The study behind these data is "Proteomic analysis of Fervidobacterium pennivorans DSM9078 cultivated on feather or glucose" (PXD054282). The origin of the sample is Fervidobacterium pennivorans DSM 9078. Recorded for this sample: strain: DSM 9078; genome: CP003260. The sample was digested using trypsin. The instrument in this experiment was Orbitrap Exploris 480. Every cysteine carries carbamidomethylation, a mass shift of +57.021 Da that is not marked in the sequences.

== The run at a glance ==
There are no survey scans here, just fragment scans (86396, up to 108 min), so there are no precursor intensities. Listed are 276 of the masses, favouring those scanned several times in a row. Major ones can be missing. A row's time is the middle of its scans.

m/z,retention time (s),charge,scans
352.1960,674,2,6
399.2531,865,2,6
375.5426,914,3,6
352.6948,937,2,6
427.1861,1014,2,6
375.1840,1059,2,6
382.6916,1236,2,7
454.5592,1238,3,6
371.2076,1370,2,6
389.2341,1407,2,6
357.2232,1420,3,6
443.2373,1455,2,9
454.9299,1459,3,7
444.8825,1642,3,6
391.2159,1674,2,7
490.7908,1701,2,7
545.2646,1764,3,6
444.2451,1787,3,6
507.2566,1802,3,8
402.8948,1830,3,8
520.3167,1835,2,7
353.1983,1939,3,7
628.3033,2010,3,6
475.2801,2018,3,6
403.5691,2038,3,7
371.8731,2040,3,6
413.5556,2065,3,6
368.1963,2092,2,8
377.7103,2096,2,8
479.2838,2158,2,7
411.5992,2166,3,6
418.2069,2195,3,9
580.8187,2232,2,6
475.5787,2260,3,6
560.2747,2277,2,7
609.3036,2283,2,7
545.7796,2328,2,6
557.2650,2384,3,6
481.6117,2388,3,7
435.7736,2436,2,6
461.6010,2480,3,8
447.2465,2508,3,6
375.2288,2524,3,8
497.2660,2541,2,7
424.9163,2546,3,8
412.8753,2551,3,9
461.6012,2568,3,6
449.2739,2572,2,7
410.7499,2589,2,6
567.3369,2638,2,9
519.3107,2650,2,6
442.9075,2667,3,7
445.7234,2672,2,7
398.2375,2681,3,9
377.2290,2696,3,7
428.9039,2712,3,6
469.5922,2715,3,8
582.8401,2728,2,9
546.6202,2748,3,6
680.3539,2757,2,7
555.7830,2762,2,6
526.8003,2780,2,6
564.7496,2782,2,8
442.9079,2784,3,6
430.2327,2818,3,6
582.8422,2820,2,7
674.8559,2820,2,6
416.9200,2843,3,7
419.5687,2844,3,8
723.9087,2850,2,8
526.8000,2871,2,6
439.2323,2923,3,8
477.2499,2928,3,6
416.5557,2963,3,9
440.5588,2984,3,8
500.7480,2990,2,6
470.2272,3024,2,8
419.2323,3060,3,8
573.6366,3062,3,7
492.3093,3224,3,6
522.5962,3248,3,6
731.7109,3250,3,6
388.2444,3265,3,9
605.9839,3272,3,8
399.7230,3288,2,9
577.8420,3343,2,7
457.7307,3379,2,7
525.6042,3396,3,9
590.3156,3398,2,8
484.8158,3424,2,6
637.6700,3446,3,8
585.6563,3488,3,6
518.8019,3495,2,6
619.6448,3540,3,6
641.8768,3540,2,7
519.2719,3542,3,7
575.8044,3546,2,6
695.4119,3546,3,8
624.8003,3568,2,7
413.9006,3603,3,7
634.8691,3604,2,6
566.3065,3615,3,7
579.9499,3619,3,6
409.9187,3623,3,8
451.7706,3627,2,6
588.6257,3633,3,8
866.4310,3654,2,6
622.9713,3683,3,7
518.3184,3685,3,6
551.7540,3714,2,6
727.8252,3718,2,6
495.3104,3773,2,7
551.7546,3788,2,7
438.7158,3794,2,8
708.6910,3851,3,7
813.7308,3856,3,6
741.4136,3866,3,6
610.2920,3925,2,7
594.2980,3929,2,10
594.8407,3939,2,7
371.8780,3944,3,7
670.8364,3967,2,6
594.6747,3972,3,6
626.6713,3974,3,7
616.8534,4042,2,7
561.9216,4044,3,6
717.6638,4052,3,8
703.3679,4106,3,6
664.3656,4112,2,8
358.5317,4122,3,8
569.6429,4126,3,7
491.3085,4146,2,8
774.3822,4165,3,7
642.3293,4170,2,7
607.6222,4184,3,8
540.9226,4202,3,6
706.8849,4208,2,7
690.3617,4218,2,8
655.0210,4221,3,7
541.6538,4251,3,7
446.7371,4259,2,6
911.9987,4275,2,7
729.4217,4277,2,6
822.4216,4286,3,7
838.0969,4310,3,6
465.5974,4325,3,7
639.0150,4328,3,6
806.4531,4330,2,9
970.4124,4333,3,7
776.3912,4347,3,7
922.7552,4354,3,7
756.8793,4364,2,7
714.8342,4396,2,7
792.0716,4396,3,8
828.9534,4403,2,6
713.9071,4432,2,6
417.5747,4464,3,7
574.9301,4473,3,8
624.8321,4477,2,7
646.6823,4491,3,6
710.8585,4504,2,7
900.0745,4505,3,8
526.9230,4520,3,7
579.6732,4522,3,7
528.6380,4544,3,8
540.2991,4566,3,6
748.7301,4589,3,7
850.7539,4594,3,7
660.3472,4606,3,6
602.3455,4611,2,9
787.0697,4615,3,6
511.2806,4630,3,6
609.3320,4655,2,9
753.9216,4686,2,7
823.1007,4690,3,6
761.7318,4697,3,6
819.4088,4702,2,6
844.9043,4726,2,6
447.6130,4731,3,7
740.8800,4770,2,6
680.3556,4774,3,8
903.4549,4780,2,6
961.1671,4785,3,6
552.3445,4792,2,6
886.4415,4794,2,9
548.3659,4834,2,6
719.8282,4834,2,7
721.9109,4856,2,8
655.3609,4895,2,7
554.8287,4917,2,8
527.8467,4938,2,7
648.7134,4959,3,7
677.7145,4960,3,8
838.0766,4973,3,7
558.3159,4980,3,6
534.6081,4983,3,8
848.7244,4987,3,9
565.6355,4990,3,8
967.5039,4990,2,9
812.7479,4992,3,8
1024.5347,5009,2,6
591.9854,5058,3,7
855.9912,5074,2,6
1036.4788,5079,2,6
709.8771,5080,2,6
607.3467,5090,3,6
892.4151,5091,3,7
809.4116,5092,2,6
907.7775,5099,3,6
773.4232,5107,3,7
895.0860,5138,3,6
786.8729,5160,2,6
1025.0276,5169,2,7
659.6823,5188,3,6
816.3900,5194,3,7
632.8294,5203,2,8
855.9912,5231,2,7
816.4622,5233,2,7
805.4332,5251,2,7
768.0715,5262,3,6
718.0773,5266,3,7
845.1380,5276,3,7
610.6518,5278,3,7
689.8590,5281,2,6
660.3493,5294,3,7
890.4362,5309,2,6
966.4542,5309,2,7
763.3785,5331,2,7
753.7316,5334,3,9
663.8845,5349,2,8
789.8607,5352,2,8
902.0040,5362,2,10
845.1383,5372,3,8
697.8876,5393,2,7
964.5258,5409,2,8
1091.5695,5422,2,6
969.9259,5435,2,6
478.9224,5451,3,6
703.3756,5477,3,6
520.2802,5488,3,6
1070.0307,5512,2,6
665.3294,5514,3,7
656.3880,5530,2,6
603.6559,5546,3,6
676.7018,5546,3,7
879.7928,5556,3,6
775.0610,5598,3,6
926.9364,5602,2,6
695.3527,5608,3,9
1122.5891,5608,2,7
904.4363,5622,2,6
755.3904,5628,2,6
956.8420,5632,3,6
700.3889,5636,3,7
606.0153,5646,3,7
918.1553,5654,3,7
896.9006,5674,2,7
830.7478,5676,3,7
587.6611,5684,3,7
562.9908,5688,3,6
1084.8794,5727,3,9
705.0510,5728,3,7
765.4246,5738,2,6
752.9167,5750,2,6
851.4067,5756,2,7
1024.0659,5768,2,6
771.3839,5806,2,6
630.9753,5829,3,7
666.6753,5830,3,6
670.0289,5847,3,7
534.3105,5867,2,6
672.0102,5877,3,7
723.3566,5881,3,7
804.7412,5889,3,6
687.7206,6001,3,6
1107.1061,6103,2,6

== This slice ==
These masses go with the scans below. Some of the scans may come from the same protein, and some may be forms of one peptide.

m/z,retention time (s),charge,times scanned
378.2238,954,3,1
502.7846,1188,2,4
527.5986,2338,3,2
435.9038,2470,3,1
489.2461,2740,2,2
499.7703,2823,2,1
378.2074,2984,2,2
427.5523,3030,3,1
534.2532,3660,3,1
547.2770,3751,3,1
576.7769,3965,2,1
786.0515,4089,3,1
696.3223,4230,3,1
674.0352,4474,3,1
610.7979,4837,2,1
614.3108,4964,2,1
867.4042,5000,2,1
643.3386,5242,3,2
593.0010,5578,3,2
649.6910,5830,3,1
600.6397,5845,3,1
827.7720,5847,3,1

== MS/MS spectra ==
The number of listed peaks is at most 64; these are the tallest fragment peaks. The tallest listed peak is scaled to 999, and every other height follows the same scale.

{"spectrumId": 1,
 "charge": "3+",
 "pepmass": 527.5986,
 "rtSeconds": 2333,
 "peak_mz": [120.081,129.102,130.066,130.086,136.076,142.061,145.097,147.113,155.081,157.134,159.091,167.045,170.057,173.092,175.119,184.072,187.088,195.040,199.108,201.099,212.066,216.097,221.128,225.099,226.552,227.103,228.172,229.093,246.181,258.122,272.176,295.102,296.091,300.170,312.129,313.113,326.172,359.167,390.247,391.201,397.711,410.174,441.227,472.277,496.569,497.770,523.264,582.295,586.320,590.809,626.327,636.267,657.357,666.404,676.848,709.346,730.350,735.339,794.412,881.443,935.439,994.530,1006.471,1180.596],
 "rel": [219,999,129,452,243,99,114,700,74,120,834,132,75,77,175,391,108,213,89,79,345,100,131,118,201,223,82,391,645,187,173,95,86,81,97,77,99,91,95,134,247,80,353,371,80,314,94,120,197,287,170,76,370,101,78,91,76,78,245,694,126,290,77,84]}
Top hit: NNTAWLSHANPEVK, probability 99%
From: Glycosyl hydrolase-like 10 domain-containing protein (Ferpe_1019, H9UC85)
Ion assignments: 129.102 y1-H2O, 130.086 y1-NH3, 145.097 int. TA-CO, 147.113 y1, 155.081 int. TA-H2O, 159.091 Imm-W, 173.092 int. TA, 199.108 int. PE-CO, 201.099 a2, 212.066 b2-NH3, 216.097 int. NT, 225.099 int. SH, 227.103 int. PE, 228.172 y2-H2O, 229.093 b2, 246.181 y2, 258.122 int. AW, 272.176 int. WL-CO, 300.170 int. WL, 312.129 b3-H2O, 313.113 b3-NH3, 326.172 int. PEV, 397.711 y7²⁺, 441.227 y8²⁺, 472.277 y4, 497.770 y9²⁺, 582.295 y10-NH3²⁺, 586.320 y5, 590.809 y10²⁺, 626.327 y11²⁺, 657.357 y6, 676.848 y12²⁺, 794.412 y7, 881.443 y8, 994.530 y9

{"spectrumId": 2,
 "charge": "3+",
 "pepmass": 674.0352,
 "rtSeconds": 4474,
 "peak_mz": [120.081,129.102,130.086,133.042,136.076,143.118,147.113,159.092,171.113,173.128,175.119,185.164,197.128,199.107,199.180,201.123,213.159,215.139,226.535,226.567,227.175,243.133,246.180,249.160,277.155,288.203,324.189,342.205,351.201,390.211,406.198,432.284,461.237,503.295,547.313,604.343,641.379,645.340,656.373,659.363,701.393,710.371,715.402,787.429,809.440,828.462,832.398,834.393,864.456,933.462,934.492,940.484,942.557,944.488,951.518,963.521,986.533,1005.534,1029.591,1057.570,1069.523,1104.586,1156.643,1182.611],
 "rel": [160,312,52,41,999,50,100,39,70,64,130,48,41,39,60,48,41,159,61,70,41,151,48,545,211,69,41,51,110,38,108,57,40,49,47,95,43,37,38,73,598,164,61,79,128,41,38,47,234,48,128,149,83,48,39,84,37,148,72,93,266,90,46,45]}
Top hit: MKNDLIISAAVYPTLSGAR, probability 99%
From: Glycosyl hydrolase-like 10 domain-containing protein (Ferpe_1019, H9UC85)
Ion assignments: 136.076 Imm-Y, 175.119 y1, 342.205 int. DLI, 351.201 y7²⁺, 390.211 y4, 461.237 int. VYPT, 503.295 y5, 604.343 y6, 701.393 y7, 828.462 b7, 864.456 y8, 963.521 y9, 986.533 b9, 1057.570 b10, 1156.643 b11

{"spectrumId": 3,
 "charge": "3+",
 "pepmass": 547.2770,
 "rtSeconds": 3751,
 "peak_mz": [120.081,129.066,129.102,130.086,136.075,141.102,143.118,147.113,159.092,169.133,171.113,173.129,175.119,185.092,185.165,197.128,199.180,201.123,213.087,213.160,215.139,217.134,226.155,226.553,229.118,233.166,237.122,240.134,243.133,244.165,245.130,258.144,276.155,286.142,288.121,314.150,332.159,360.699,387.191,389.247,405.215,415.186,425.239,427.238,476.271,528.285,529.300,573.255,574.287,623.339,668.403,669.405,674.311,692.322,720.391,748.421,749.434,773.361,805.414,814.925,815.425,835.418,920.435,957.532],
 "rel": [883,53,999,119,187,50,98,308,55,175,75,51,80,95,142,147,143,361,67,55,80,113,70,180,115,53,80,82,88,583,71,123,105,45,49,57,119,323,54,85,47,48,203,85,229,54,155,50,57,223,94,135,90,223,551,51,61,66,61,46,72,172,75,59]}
Top hit: FKEETGIDPFSIEK, probability 99%
From: Glycosyl hydrolase-like 10 domain-containing protein (Ferpe_1019, H9UC85)
Ion assignments: 120.081 Imm-F, 129.102 y1-H2O, 130.086 y1-NH3, 147.113 y1, 258.144 y2-H2O, 276.155 y2, 288.121 int. ETG, 314.150 int. PFS-H2O, 332.159 int. PFS, 360.699 y6²⁺, 405.215 b3, 476.271 y4, 574.287 int. PFSIE, 623.339 y5, 674.311 b6-H2O, 692.322 b6, 720.391 y6, 805.414 b7, 835.418 y7, 920.435 b8

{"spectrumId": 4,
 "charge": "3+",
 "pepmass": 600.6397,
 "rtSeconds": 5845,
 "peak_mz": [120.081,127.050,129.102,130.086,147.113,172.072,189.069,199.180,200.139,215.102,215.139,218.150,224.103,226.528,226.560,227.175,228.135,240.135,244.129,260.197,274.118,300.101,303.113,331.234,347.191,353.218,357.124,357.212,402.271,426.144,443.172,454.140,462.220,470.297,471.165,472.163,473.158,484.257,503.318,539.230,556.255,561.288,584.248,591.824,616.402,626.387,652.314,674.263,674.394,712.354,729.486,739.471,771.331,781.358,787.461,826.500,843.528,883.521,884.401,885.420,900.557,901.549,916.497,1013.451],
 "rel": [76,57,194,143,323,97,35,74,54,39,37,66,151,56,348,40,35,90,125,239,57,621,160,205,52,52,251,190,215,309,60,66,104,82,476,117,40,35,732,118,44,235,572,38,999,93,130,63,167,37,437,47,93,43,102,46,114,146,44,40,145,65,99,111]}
Top hit: DWKEDPLEIIVDEAK, probability 90%
From: Glycosyl hydrolase-like 10 domain-containing protein (Ferpe_1019, H9UC85)
Ion assignments: 129.102 y1-H2O, 130.086 y1-NH3, 147.113 y1, 200.139 y2-H2O, 218.150 y2, 274.118 a2, 347.191 y3, 462.220 y4, 561.288 y5, 771.331 b6, 787.461 y7, 916.497 y8, 1013.451 b8

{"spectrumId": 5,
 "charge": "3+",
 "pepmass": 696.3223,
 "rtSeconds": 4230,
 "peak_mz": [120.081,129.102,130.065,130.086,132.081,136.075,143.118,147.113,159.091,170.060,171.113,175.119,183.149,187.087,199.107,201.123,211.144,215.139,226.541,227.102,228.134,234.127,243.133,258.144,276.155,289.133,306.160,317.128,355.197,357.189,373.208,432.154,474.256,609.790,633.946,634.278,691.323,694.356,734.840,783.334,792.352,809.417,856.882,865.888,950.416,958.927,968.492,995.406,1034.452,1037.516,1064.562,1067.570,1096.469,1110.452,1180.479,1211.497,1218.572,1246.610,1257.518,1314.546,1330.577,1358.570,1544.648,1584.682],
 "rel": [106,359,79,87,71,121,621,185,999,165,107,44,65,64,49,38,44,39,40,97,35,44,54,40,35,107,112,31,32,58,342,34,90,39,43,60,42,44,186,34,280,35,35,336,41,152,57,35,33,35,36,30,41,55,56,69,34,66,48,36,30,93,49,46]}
Top hit: GIWFDSYAIRDCETPEK, probability 99%
From: Glycosyl hydrolase-like 10 domain-containing protein (Ferpe_1019, H9UC85)
Ion assignments: 120.081 Imm-F, 129.102 y1-H2O, 130.086 y1-NH3, 136.075 Imm-Y, 143.118 a2, 147.113 y1, 159.091 Imm-W, 171.113 b2, 199.107 int. TP, 227.102 int. PE, 258.144 y2-H2O, 276.155 y2, 355.197 y3-H2O, 357.189 b3, 373.208 y3, 474.256 y4, 609.790 y10²⁺, 691.323 y11²⁺, 734.840 y12²⁺, 792.352 y13²⁺, 856.882 y14-H2O²⁺, 865.888 y14²⁺, 950.416 y15-NH3²⁺, 958.927 y15²⁺, 1034.452 y8, 1218.572 y10

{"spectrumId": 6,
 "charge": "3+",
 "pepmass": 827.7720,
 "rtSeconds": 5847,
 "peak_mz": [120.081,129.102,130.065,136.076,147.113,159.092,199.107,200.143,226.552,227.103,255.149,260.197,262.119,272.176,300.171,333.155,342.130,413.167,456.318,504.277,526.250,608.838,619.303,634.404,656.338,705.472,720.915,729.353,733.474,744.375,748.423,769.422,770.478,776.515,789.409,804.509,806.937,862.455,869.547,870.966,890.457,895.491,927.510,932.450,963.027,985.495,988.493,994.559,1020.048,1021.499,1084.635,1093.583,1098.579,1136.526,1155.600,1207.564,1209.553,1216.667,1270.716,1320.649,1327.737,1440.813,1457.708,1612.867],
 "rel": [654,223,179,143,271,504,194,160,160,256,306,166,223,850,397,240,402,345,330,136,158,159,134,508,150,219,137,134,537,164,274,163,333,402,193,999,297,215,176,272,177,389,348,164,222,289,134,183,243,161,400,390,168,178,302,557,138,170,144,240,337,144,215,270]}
Top hit: EQIRELSELGFNAVFPEVIYK, probability 90%
From: Glycosyl hydrolase-like 10 domain-containing protein (Ferpe_1019, H9UC85)
Ion assignments: 120.081 Imm-F, 129.102 y1-H2O, 136.076 Imm-Y, 147.113 y1, 333.155 int. FNA, 656.338 b5, 744.375 b13²⁺, 748.423 y6, 769.422 b6, 895.491 y7, 985.495 b8, 994.559 y8, 1098.579 b9, 1155.600 b10

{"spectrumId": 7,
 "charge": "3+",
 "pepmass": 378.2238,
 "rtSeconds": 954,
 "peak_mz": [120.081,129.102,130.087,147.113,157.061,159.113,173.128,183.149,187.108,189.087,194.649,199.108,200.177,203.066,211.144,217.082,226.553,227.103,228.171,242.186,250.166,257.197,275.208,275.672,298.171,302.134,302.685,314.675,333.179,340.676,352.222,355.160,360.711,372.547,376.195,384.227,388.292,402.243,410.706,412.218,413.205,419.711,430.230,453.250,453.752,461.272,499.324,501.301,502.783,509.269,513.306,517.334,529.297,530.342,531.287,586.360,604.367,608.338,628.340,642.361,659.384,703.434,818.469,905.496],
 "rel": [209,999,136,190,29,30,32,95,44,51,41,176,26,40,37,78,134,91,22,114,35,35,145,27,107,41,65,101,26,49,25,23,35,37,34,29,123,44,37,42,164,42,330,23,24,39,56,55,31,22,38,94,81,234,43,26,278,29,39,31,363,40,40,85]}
Top hit: KVSDVSELKK, probability 99%
From: Glycosyl hydrolase-like 10 domain-containing protein (Ferpe_1019, H9UC85)
Ion assignments: 129.102 y1-H2O, 130.087 y1-NH3, 147.113 y1, 194.649 y3²⁺, 200.177 a2, 211.144 b2-NH3, 228.171 b2, 250.166 y4-H2O²⁺, 257.197 y2-H2O, 275.208 y2, 302.134 int. VSD, 302.685 y5²⁺, 352.222 y6²⁺, 372.547 p-NH3³⁺, 388.292 y3, 412.218 b4-H2O, 413.205 b4-NH3, 430.230 b4, 453.250 y8²⁺, 453.752 y8²⁺+i, 499.324 y4-H2O, 501.301 a5, 502.783 y9²⁺, 517.334 y4, 529.297 b5, 586.360 y5-H2O, 604.367 y5, 703.434 y6, 818.469 y7, 905.496 y8

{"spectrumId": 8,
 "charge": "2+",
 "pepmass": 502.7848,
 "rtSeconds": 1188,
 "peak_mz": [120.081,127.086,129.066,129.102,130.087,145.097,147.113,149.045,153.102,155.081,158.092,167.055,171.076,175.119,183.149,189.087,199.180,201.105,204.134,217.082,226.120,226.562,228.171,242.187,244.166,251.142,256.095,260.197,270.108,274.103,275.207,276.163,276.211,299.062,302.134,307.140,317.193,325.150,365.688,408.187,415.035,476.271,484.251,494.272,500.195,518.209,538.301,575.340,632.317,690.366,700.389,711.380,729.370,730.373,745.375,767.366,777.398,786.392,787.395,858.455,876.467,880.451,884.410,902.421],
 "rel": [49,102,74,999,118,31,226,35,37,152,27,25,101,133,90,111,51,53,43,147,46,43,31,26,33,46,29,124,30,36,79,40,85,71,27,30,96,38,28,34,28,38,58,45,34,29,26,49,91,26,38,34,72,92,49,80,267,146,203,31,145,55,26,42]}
Against scan 7, the neutral mass is about 128.09 Da lighter. The peaks in common include that scan's b2 and y1. Moved by the same mass: that scan's y3 to 260.197 (y2 here), y5 to 476.271 (y4 here), y6 to 575.340 (y5 here), y7 to 690.366 (y6 here), y8 to 777.398 (y7 here).
Top hit: KVSDVSELK, probability 99%
From: Glycosyl hydrolase-like 10 domain-containing protein (Ferpe_1019, H9UC85)
Ion assignments: 129.102 y1-H2O, 130.087 y1-NH3, 147.113 y1, 228.171 b2, 242.187 y2-H2O, 260.197 y2, 302.134 int. VSD, 476.271 y4, 494.272 p-NH3²⁺, 575.340 y5, 690.366 y6, 745.375 b7, 777.398 y7, 858.455 b8, 876.467 y8

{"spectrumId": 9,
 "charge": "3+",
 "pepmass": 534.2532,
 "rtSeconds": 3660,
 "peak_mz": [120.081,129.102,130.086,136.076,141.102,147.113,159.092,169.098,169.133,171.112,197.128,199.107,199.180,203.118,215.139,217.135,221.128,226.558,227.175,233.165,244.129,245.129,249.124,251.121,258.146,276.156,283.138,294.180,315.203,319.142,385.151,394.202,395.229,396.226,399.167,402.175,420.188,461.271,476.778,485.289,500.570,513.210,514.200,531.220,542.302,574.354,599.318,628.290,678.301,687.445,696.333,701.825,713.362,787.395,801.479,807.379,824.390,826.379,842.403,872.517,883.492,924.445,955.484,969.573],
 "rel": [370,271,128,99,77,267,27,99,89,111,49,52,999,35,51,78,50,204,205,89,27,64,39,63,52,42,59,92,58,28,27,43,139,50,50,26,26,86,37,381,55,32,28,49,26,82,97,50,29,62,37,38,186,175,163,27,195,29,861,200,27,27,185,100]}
Top hit: TPFMEAHPDWIEK, probability 99%
From: Glycosyl hydrolase-like 10 domain-containing protein (Ferpe_1019, H9UC85)
Ion assignments: 120.081 Imm-F, 129.102 y1-H2O, 130.086 y1-NH3, 147.113 y1, 159.092 Imm-W, 171.112 a2, 199.107 b2, 258.146 y2-H2O, 276.156 y2, 394.202 y6²⁺, 500.570 y12³⁺, 628.290 y10²⁺, 701.825 y11²⁺, 787.395 y6
Another precursor seems to contribute: LIENGFTFK (2+, m/z 534.79): 227.175 b2, 294.180 y2, 395.229 y3, 599.318 y5, 713.362 y6, 842.403 y7, 955.484 y8

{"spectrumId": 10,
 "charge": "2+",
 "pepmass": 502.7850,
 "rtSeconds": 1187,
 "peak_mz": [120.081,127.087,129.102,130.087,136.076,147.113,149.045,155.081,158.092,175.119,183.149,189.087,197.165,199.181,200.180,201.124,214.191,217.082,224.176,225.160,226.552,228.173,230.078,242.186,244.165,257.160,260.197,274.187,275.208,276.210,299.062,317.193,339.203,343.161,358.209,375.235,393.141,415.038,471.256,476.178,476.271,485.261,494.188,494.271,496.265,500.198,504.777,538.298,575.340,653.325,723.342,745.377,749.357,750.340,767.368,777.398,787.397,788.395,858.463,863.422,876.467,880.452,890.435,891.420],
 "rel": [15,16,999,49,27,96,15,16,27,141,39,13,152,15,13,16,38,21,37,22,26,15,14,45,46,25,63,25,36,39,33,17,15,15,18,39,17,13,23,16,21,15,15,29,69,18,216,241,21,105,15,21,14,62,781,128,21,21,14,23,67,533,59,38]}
The same precursor as scan 8 and at about the same time. Shared peaks include that scan's b7, b8, y1, y2, y4, y5, y7 and y8.
Top hit: KVSDVSELK, probability 90%
From: Glycosyl hydrolase-like 10 domain-containing protein (Ferpe_1019, H9UC85)
Ion assignments: 129.102 y1-H2O, 130.087 y1-NH3, 147.113 y1, 228.173 b2, 242.186 y2-H2O, 260.197 y2, 476.271 y4, 494.271 p-NH3²⁺, 575.340 y5, 745.377 b7, 777.398 y7, 858.463 b8, 876.467 y8

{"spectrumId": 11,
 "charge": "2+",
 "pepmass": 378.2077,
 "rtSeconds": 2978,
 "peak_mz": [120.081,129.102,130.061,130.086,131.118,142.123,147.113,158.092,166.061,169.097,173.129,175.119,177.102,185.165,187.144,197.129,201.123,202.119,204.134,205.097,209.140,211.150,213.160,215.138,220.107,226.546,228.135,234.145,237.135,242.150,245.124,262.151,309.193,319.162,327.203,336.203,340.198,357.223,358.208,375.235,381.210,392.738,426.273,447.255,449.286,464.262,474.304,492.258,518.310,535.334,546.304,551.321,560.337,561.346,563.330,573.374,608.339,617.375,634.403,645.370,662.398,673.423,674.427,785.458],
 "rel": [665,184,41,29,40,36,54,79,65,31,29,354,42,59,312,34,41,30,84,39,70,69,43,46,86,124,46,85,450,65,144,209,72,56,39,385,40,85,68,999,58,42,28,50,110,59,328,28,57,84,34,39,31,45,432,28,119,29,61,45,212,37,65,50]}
Top hit: FGGIFSK, probability 95%
From: Glycosyl hydrolase-like 10 domain-containing protein (Ferpe_1019, H9UC85)
Ion assignments: 120.081 Imm-F, 129.102 y1-H2O, 130.086 y1-NH3, 147.113 y1, 177.102 a2, 205.097 b2, 234.145 y2, 381.210 y3, 551.321 y5, 608.339 y6
Another precursor seems to contribute: ITLQLLKDGK (3+, m/z 376.90): 204.134 y2, 215.138 b2, 319.162 y3, 447.255 y4, 560.337 y5, 673.423 y6

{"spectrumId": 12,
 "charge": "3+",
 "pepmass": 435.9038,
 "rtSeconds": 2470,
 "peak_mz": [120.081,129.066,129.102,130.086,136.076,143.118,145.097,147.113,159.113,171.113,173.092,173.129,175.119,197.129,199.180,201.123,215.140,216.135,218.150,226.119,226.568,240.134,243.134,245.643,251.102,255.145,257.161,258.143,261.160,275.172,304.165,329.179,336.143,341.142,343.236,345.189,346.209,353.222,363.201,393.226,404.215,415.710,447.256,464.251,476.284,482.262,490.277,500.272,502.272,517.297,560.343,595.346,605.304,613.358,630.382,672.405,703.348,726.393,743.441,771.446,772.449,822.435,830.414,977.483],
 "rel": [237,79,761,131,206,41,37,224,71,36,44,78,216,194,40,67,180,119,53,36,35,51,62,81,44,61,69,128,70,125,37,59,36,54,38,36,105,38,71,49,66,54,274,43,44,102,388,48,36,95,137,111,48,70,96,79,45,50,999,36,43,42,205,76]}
Top hit: LSKFPQDPAFR, probability 99%
From: Glycosyl hydrolase-like 10 domain-containing protein (Ferpe_1019, H9UC85)
Ion assignments: 120.081 Imm-F, 173.129 a2, 175.119 y1, 201.123 b2, 245.643 y4²⁺, 363.201 int. SKF, 393.226 y3, 415.710 y7²⁺, 476.284 b4, 490.277 y4, 605.304 y5, 830.414 y7, 977.483 y8
Another precursor seems to contribute: ELKEIMITAQK (3+, m/z 435.25): 147.113 y1, 243.134 b2, 275.172 y2, 346.209 y3, 447.256 y4, 500.272 b4, 560.343 y5, 613.358 b5

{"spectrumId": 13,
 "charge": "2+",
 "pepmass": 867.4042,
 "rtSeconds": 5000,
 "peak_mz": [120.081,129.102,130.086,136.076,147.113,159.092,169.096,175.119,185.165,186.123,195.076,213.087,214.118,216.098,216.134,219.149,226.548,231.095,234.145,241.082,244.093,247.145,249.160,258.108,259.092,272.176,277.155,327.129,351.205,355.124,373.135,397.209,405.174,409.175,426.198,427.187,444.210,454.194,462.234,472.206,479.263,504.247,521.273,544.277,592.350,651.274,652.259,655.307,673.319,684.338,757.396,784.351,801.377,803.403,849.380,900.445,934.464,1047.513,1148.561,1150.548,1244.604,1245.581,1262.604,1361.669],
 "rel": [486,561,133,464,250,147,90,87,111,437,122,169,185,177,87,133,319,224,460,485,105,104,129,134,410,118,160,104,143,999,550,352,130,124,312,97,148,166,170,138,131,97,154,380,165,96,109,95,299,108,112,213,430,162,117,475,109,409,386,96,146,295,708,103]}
Top hit: EENVNTFVQEFYSK, probability 99%
From: Glycosyl hydrolase-like 10 domain-containing protein (Ferpe_1019, H9UC85)
Ion assignments: 120.081 Imm-F, 129.102 y1-H2O, 130.086 y1-NH3, 136.076 Imm-Y, 147.113 y1, 186.123 int. NV-CO, 214.118 int. NV, 216.098 int. NT, 216.134 y2-H2O, 219.149 int. FV-CO, 231.095 a2, 234.145 y2, 241.082 b2-H2O, 244.093 int. EN, 247.145 int. FV, 258.108 int. QE, 259.092 b2, 355.124 b3-H2O, 373.135 b3, 397.209 y3, 405.174 int. QEF, 444.210 a4, 454.194 b4-H2O, 462.234 int. VNTF, 472.206 b4, 504.247 int. FVQE, 544.277 y4, 655.307 y5-H2O, 673.319 y5, 784.351 y6-NH3, 801.377 y6, 900.445 y7, 1047.513 y8, 1148.561 y9, 1244.604 y10-H2O, 1245.581 y10-NH3, 1262.604 y10, 1361.669 y11

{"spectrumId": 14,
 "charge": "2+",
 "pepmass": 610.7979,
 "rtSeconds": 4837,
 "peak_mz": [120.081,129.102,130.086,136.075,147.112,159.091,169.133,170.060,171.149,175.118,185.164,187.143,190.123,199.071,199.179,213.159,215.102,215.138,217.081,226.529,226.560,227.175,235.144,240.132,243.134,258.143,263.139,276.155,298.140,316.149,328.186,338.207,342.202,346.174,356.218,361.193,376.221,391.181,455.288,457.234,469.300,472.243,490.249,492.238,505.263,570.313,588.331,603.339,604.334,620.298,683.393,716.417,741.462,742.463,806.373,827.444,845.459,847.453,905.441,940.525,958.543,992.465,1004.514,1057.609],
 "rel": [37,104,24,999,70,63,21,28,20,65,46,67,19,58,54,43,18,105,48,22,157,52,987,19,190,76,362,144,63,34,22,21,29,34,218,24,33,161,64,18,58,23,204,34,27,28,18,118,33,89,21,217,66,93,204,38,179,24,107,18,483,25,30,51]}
Top hit: ESVVWQMWR, probability 90%
From: Glycosyl hydrolase-like 10 domain-containing protein (Ferpe_1019, H9UC85)
Ion assignments: 159.091 Imm-W, 175.118 y1, 199.071 b2-H2O, 217.081 b2, 298.140 b3-H2O, 316.149 b3, 361.193 y2, 492.238 y3, 620.298 y4, 806.373 y5, 905.441 y6, 1004.514 y7
Another precursor seems to contribute: YVLELIVDEK (2+, m/z 610.84): 147.112 y1, 263.139 b2, 276.155 y2, 376.221 b3, 391.181 y3, 490.249 y4, 505.263 b4, 716.417 y6, 845.459 y7, 958.543 y8, 1057.609 y9

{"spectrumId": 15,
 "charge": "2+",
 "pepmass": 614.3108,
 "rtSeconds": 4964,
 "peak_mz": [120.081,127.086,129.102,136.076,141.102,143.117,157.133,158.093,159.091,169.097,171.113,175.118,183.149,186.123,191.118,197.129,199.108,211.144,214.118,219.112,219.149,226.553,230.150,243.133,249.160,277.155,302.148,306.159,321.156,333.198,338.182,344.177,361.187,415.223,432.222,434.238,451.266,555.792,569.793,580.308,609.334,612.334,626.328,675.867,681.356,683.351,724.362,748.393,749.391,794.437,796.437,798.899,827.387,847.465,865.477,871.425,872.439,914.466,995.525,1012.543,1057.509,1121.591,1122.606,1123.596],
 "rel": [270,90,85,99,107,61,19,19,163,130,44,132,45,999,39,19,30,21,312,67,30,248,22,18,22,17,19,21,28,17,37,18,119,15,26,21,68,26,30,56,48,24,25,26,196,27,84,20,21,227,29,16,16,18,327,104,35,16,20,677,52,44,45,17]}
Top hit: GIWFDSYAIR, probability 85% / anything else, probability 15%
From: Glycosyl hydrolase-like 10 domain-containing protein (Ferpe_1019, H9UC85)
Ion assignments: 120.081 Imm-F, 136.076 Imm-Y, 143.117 a2, 158.093 y1-NH3, 159.091 Imm-W, 171.113 b2, 175.118 y1, 609.334 y5, 724.362 y6, 871.425 y7, 1057.509 y8
Another precursor seems to contribute: NVFALTELYR (2+, m/z 613.33): 214.118 b2, 338.182 y2, 361.187 b3, 432.222 b4, 451.266 y3, 580.308 y4, 681.356 y5, 794.437 y6, 865.477 y7, 1012.543 y8

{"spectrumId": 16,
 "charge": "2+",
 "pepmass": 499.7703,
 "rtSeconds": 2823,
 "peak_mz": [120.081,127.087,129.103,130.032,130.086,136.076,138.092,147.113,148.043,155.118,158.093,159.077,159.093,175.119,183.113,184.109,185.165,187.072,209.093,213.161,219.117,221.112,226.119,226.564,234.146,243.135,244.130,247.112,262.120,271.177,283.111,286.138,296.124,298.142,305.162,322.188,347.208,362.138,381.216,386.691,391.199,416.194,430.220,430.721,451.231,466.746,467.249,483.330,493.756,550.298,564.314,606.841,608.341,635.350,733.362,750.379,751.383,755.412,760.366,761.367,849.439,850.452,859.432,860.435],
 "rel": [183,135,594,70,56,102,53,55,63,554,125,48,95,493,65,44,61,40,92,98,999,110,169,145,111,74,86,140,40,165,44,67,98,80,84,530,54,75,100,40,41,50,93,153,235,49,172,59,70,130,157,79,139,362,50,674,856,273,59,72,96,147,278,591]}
Against scan 11, the neutral mass is about 243.13 Da heavier. Recurring here: that scan's y1, y2, y3 and y6.
Top hit: DKFGGIFSK, probability 90%
From: Glycosyl hydrolase-like 10 domain-containing protein (Ferpe_1019, H9UC85)
Ion assignments: 120.081 Imm-F, 129.103 y1-H2O, 130.086 y1-NH3, 147.113 y1, 226.119 b2-H2O, 234.146 y2, 244.130 b2, 381.216 y3, 391.199 b3, 608.341 y6, 755.412 y7
Another precursor seems to contribute: M(+15.99)VDAIEFR (2+, m/z 498.75): 175.119 y1, 247.112 b2, 322.188 y2, 362.138 b3, 451.231 y3, 564.314 y4, 635.350 y5, 750.379 y6

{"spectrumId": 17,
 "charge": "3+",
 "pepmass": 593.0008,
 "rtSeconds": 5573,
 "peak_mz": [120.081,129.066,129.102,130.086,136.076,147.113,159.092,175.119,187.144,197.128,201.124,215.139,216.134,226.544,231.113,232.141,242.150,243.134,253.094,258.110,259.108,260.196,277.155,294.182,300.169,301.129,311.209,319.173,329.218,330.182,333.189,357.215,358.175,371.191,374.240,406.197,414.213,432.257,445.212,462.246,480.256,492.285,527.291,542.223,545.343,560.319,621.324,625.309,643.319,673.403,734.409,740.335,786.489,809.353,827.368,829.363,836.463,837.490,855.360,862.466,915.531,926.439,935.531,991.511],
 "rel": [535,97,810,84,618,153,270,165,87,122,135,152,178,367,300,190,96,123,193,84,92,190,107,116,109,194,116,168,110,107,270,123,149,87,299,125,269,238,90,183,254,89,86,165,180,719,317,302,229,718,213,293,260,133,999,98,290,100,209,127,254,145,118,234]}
Top hit: SKLYELQEIIWNLK, probability 99%
From: Glycosyl hydrolase-like 10 domain-containing protein (Ferpe_1019, H9UC85)
Ion assignments: 129.102 y1-H2O, 130.086 y1-NH3, 136.076 Imm-Y, 147.113 y1, 159.092 Imm-W, 216.134 b2, 260.196 y2, 311.209 b3-H2O, 329.218 b3, 357.215 y3-NH3, 371.191 int. ELQ, 374.240 y3, 406.197 int. LYE, 414.213 int. IWN, 492.285 b4, 560.319 y4, 621.324 b5, 673.403 y5, 734.409 b6, 786.489 y6, 862.466 b7, 915.531 y7, 991.511 b8

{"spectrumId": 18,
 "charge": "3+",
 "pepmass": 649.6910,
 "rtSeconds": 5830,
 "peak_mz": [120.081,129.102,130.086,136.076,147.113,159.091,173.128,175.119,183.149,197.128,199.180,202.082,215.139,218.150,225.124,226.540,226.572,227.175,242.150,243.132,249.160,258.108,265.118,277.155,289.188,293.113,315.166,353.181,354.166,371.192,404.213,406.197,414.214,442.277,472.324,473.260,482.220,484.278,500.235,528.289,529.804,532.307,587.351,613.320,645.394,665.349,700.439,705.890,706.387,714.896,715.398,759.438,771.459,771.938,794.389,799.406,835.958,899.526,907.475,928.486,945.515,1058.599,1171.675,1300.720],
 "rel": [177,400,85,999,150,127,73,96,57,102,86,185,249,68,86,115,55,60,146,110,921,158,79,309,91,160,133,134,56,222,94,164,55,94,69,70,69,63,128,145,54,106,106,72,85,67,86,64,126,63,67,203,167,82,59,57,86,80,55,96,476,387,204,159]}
Top hit: LYELQEIIWNLKDAAK, probability 99%
From: Glycosyl hydrolase-like 10 domain-containing protein (Ferpe_1019, H9UC85)
Ion assignments: 129.102 y1-H2O, 130.086 y1-NH3, 136.076 Imm-Y, 147.113 y1, 159.091 Imm-W, 199.180 int. II-CO, 215.139 int. EL-CO, 218.150 y2, 225.124 int. EL-H2O, 227.175 int. II, 242.150 int. LQ, 243.132 int. EL, 249.160 a2, 258.108 int. QE, 265.118 int. YE-CO, 277.155 b2, 289.188 y3, 293.113 int. YE, 315.166 int. KDA, 353.181 int. ELQ-H2O, 371.192 int. ELQ, 404.213 y4, 406.197 b3, 414.214 int. IWN, 473.260 y8²⁺, 484.278 int. LQEI, 500.235 int. ELQE, 529.804 y9²⁺, 532.307 y5, 645.394 y6, 705.890 y12-H2O²⁺, 706.387 y12-NH3²⁺, 714.896 y12²⁺, 715.398 y12²⁺+i, 759.438 y7, 835.958 y14²⁺, 928.486 y8-NH3, 945.515 y8, 1058.599 y9, 1171.675 y10, 1300.720 y11

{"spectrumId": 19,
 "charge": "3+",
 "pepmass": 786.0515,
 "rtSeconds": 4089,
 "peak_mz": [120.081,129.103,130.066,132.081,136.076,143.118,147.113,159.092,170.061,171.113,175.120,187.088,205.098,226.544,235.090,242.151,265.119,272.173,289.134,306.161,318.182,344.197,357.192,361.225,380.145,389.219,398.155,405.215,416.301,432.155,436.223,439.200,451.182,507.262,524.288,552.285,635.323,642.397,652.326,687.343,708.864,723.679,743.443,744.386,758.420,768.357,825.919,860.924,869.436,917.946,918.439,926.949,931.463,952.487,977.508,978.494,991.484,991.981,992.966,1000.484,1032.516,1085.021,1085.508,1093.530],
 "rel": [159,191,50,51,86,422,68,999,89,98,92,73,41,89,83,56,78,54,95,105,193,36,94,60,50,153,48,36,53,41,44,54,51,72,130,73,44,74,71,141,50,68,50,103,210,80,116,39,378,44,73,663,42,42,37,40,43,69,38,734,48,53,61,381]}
Relative to scan 5, the neutral mass is about 269.19 Da heavier. Recurring here: scan 5's b2 and b3. Shifted by that mass, divided by the ion's charge: that scan's y1 to 416.301 (y3 here), y3 to 642.397 (y5 here), y4 to 743.443 (y6 here), y10²⁺ to 744.386 (y12²⁺ here), y11²⁺ to 825.919 (y13²⁺ here).
Top hit: GIWFDSYAIRDCETPEKLR, probability 99%
From: Glycosyl hydrolase-like 10 domain-containing protein (Ferpe_1019, H9UC85)
Ion assignments: 120.081 Imm-F, 136.076 Imm-Y, 143.118 a2, 159.092 Imm-W, 171.113 b2, 175.120 y1, 357.192 b3, 416.301 y3, 642.397 y5, 652.326 y10²⁺, 708.864 y11²⁺, 743.443 y6, 744.386 y12²⁺, 825.919 y13²⁺, 860.924 y14-NH3²⁺, 869.436 y14²⁺, 917.946 y15-H2O²⁺, 918.439 y15-NH3²⁺, 926.949 y15²⁺, 991.484 y16-H2O²⁺, 991.981 y16-H2O²⁺+i, 1000.484 y16²⁺, 1032.516 y8, 1093.530 y17²⁺

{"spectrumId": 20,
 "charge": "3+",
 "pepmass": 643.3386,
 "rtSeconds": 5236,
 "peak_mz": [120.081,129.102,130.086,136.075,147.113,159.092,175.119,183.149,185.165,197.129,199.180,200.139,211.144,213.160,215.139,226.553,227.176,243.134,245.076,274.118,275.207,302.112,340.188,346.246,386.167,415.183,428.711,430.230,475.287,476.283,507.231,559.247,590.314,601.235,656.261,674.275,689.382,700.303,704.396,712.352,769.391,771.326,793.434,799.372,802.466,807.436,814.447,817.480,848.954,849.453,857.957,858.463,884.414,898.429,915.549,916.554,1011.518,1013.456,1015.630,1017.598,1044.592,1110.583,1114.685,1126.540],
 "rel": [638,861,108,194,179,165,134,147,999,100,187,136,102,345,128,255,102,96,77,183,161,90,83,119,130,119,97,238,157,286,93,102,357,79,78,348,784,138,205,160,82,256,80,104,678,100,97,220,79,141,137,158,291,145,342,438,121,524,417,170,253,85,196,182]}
Relative to scan 4, the neutral mass is about 128.10 Da heavier. The peaks in common include scan 4's b6, b8 and y1. Shifted by that mass: that scan's y2 to 346.246 (y3 here), y3 to 475.287 (y4 here), y4 to 590.314 (y5 here), y5 to 689.382 (y6 here), y7 to 915.549 (y8 here).
Top hit: DWKEDPLEIIVDEAKK, probability 99%
From: Glycosyl hydrolase-like 10 domain-containing protein (Ferpe_1019, H9UC85)
Ion assignments: 129.102 y1-H2O, 130.086 y1-NH3, 147.113 y1, 159.092 Imm-W, 274.118 a2, 275.207 y2, 302.112 b2, 340.188 int. PLE, 346.246 y3, 386.167 b6²⁺, 415.183 int. VDEA, 475.287 y4, 507.231 b8²⁺, 559.247 b4, 590.314 y5, 656.261 b5-H2O, 674.275 b5, 689.382 y6, 771.326 b6, 802.466 y7, 884.414 b7, 915.549 y8, 1013.456 b8, 1044.592 y9, 1126.540 b9
Another precursor seems to contribute: LVEYGNHVVVLLDSLTR (3+, m/z 643.03): 175.119 y1, 213.160 b2, 476.283 y4, 704.396 y6, 817.480 y7, 1011.518 b9, 1114.685 y10

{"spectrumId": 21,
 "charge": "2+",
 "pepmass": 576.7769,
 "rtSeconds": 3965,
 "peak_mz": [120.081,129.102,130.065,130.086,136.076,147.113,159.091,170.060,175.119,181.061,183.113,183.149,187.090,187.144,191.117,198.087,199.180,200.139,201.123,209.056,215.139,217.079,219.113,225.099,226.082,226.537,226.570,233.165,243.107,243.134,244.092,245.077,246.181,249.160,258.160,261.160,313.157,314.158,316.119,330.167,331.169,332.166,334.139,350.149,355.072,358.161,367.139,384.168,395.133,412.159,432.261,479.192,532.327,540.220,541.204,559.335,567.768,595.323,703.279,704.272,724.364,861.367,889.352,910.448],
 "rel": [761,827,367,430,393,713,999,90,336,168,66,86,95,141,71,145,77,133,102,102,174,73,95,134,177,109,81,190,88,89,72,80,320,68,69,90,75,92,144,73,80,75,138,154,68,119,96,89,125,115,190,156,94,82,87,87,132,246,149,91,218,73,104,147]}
Top hit: QNWEYWVK, probability 99%
From: Glycosyl hydrolase-like 10 domain-containing protein (Ferpe_1019, H9UC85)
Ion assignments: 129.102 y1-H2O, 130.086 y1-NH3, 136.076 Imm-Y, 147.113 y1, 159.091 Imm-W, 225.099 b2-H2O, 226.082 b2-NH3, 243.107 b2, 246.181 y2, 350.149 int. YW, 412.159 b3-NH3, 432.261 y3, 479.192 int. WEY, 540.220 b4-H2O, 541.204 b4-NH3, 567.768 p-H2O²⁺, 595.323 y4, 703.279 b5-H2O, 704.272 b5-NH3, 724.364 y5, 910.448 y6

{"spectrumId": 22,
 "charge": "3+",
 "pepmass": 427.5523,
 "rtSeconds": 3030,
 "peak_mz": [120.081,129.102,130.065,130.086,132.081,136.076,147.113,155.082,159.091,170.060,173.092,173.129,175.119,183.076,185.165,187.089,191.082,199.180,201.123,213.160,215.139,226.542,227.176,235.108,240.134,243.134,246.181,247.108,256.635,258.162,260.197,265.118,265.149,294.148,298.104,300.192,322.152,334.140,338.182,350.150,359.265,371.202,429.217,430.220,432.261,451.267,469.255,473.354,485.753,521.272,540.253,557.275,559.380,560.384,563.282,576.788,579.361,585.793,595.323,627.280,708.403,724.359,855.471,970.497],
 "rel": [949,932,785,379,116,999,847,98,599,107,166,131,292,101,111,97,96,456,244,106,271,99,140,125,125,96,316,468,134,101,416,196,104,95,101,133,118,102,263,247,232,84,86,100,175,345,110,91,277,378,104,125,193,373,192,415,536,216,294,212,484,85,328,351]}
Against scan 21, this peptide measures about 128.10 Da heavier. The peaks in common include scan 21's y1, y2, y3, y4 and y5. Shifted by that mass: that scan's b2 to 371.202 (b3 here).
Top hit: KQNWEYWVK, probability 99%
From: Glycosyl hydrolase-like 10 domain-containing protein (Ferpe_1019, H9UC85)
Ion assignments: 120.081 b2-H2O²⁺, 129.102 y1-H2O, 130.086 y1-NH3, 136.076 Imm-Y, 147.113 y1, 159.091 Imm-W, 240.134 b2-NH3, 246.181 y2, 371.202 b3, 432.261 y3, 540.253 b4-NH3, 557.275 b4, 595.323 y4, 724.359 y5

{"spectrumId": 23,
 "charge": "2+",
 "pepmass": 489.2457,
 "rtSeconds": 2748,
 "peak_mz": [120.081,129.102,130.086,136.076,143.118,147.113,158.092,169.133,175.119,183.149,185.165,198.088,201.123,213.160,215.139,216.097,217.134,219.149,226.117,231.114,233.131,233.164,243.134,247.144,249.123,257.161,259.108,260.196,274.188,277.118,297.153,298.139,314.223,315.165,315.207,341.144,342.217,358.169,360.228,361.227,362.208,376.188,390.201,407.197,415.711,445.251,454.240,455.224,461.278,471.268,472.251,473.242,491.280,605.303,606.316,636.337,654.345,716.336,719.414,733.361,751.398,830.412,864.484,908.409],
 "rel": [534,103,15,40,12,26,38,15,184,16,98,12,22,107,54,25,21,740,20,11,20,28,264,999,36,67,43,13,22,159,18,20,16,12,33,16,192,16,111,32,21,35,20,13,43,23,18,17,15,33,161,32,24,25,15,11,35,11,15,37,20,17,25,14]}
Against scan 12, this peptide measures about 328.21 Da lighter. Recurring here: scan 12's y1, y5, y7 and y7²⁺.
Top hit: FPQDPAFR, probability 75% / anything else, probability 25%
From: Glycosyl hydrolase-like 10 domain-containing protein (Ferpe_1019, H9UC85), if the peptide is right
Ion assignments: 120.081 Imm-F, 158.092 y1-NH3, 175.119 y1, 217.134 a2, 407.197 y7-NH3²⁺, 415.711 y7²⁺, 605.303 y5, 716.336 y6-NH3, 733.361 y6, 830.412 y7

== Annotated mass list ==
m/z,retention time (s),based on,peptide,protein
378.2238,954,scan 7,KVSDVSELKK,Glycosyl hydrolase-like 10 domain-containing protein (H9UC85)
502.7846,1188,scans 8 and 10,KVSDVSELK,Glycosyl hydrolase-like 10 domain-containing protein (H9UC85)
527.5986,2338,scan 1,NNTAWLSHANPEVK,Glycosyl hydrolase-like 10 domain-containing protein (H9UC85)
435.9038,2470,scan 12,LSKFPQDPAFR,Glycosyl hydrolase-like 10 domain-containing protein (H9UC85)
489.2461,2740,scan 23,FPQDPAFR (uncertain),"Glycosyl hydrolase-like 10 domain-containing protein (H9UC85), if the peptide is right"
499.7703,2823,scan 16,DKFGGIFSK,Glycosyl hydrolase-like 10 domain-containing protein (H9UC85)
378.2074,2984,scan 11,FGGIFSK,Glycosyl hydrolase-like 10 domain-containing protein (H9UC85)
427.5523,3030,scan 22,KQNWEYWVK,Glycosyl hydrolase-like 10 domain-containing protein (H9UC85)
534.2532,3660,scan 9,TPFMEAHPDWIEK,Glycosyl hydrolase-like 10 domain-containing protein (H9UC85)
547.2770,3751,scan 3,FKEETGIDPFSIEK,Glycosyl hydrolase-like 10 domain-containing protein (H9UC85)
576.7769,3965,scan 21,QNWEYWVK,Glycosyl hydrolase-like 10 domain-containing protein (H9UC85)
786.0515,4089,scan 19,GIWFDSYAIRDCETPEKLR,Glycosyl hydrolase-like 10 domain-containing protein (H9UC85)
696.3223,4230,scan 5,GIWFDSYAIRDCETPEK,Glycosyl hydrolase-like 10 domain-containing protein (H9UC85)
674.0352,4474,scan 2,MKNDLIISAAVYPTLSGAR,Glycosyl hydrolase-like 10 domain-containing protein (H9UC85)
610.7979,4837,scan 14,ESVVWQMWR,Glycosyl hydrolase-like 10 domain-containing protein (H9UC85)
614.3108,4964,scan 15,GIWFDSYAIR,Glycosyl hydrolase-like 10 domain-containing protein (H9UC85)
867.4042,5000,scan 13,EENVNTFVQEFYSK,Glycosyl hydrolase-like 10 domain-containing protein (H9UC85)
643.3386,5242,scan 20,DWKEDPLEIIVDEAKK,Glycosyl hydrolase-like 10 domain-containing protein (H9UC85)
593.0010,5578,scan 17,SKLYELQEIIWNLK,Glycosyl hydrolase-like 10 domain-containing protein (H9UC85)
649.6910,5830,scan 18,LYELQEIIWNLKDAAK,Glycosyl hydrolase-like 10 domain-containing protein (H9UC85)
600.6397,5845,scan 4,DWKEDPLEIIVDEAK,Glycosyl hydrolase-like 10 domain-containing protein (H9UC85)
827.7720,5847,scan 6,EQIRELSELGFNAVFPEVIYK,Glycosyl hydrolase-like 10 domain-containing protein (H9UC85)

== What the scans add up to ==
- Scans 1, 2, 3, 4, 5, 6, 7, 8, 9, 10, 11, 12, 13, 14, 15, 16, 17, 18, 19, 20, 21 and 22: 21 peptides of Glycosyl hydrolase-like 10 domain-containing protein (Ferpe_1019, H9UC85). These scans cover residues 272-299, 321-360, 368-394, 415-450, 491-504, 508-530, 534-552 and 556-564 of its 967 residues. Scan 23 may belong here too.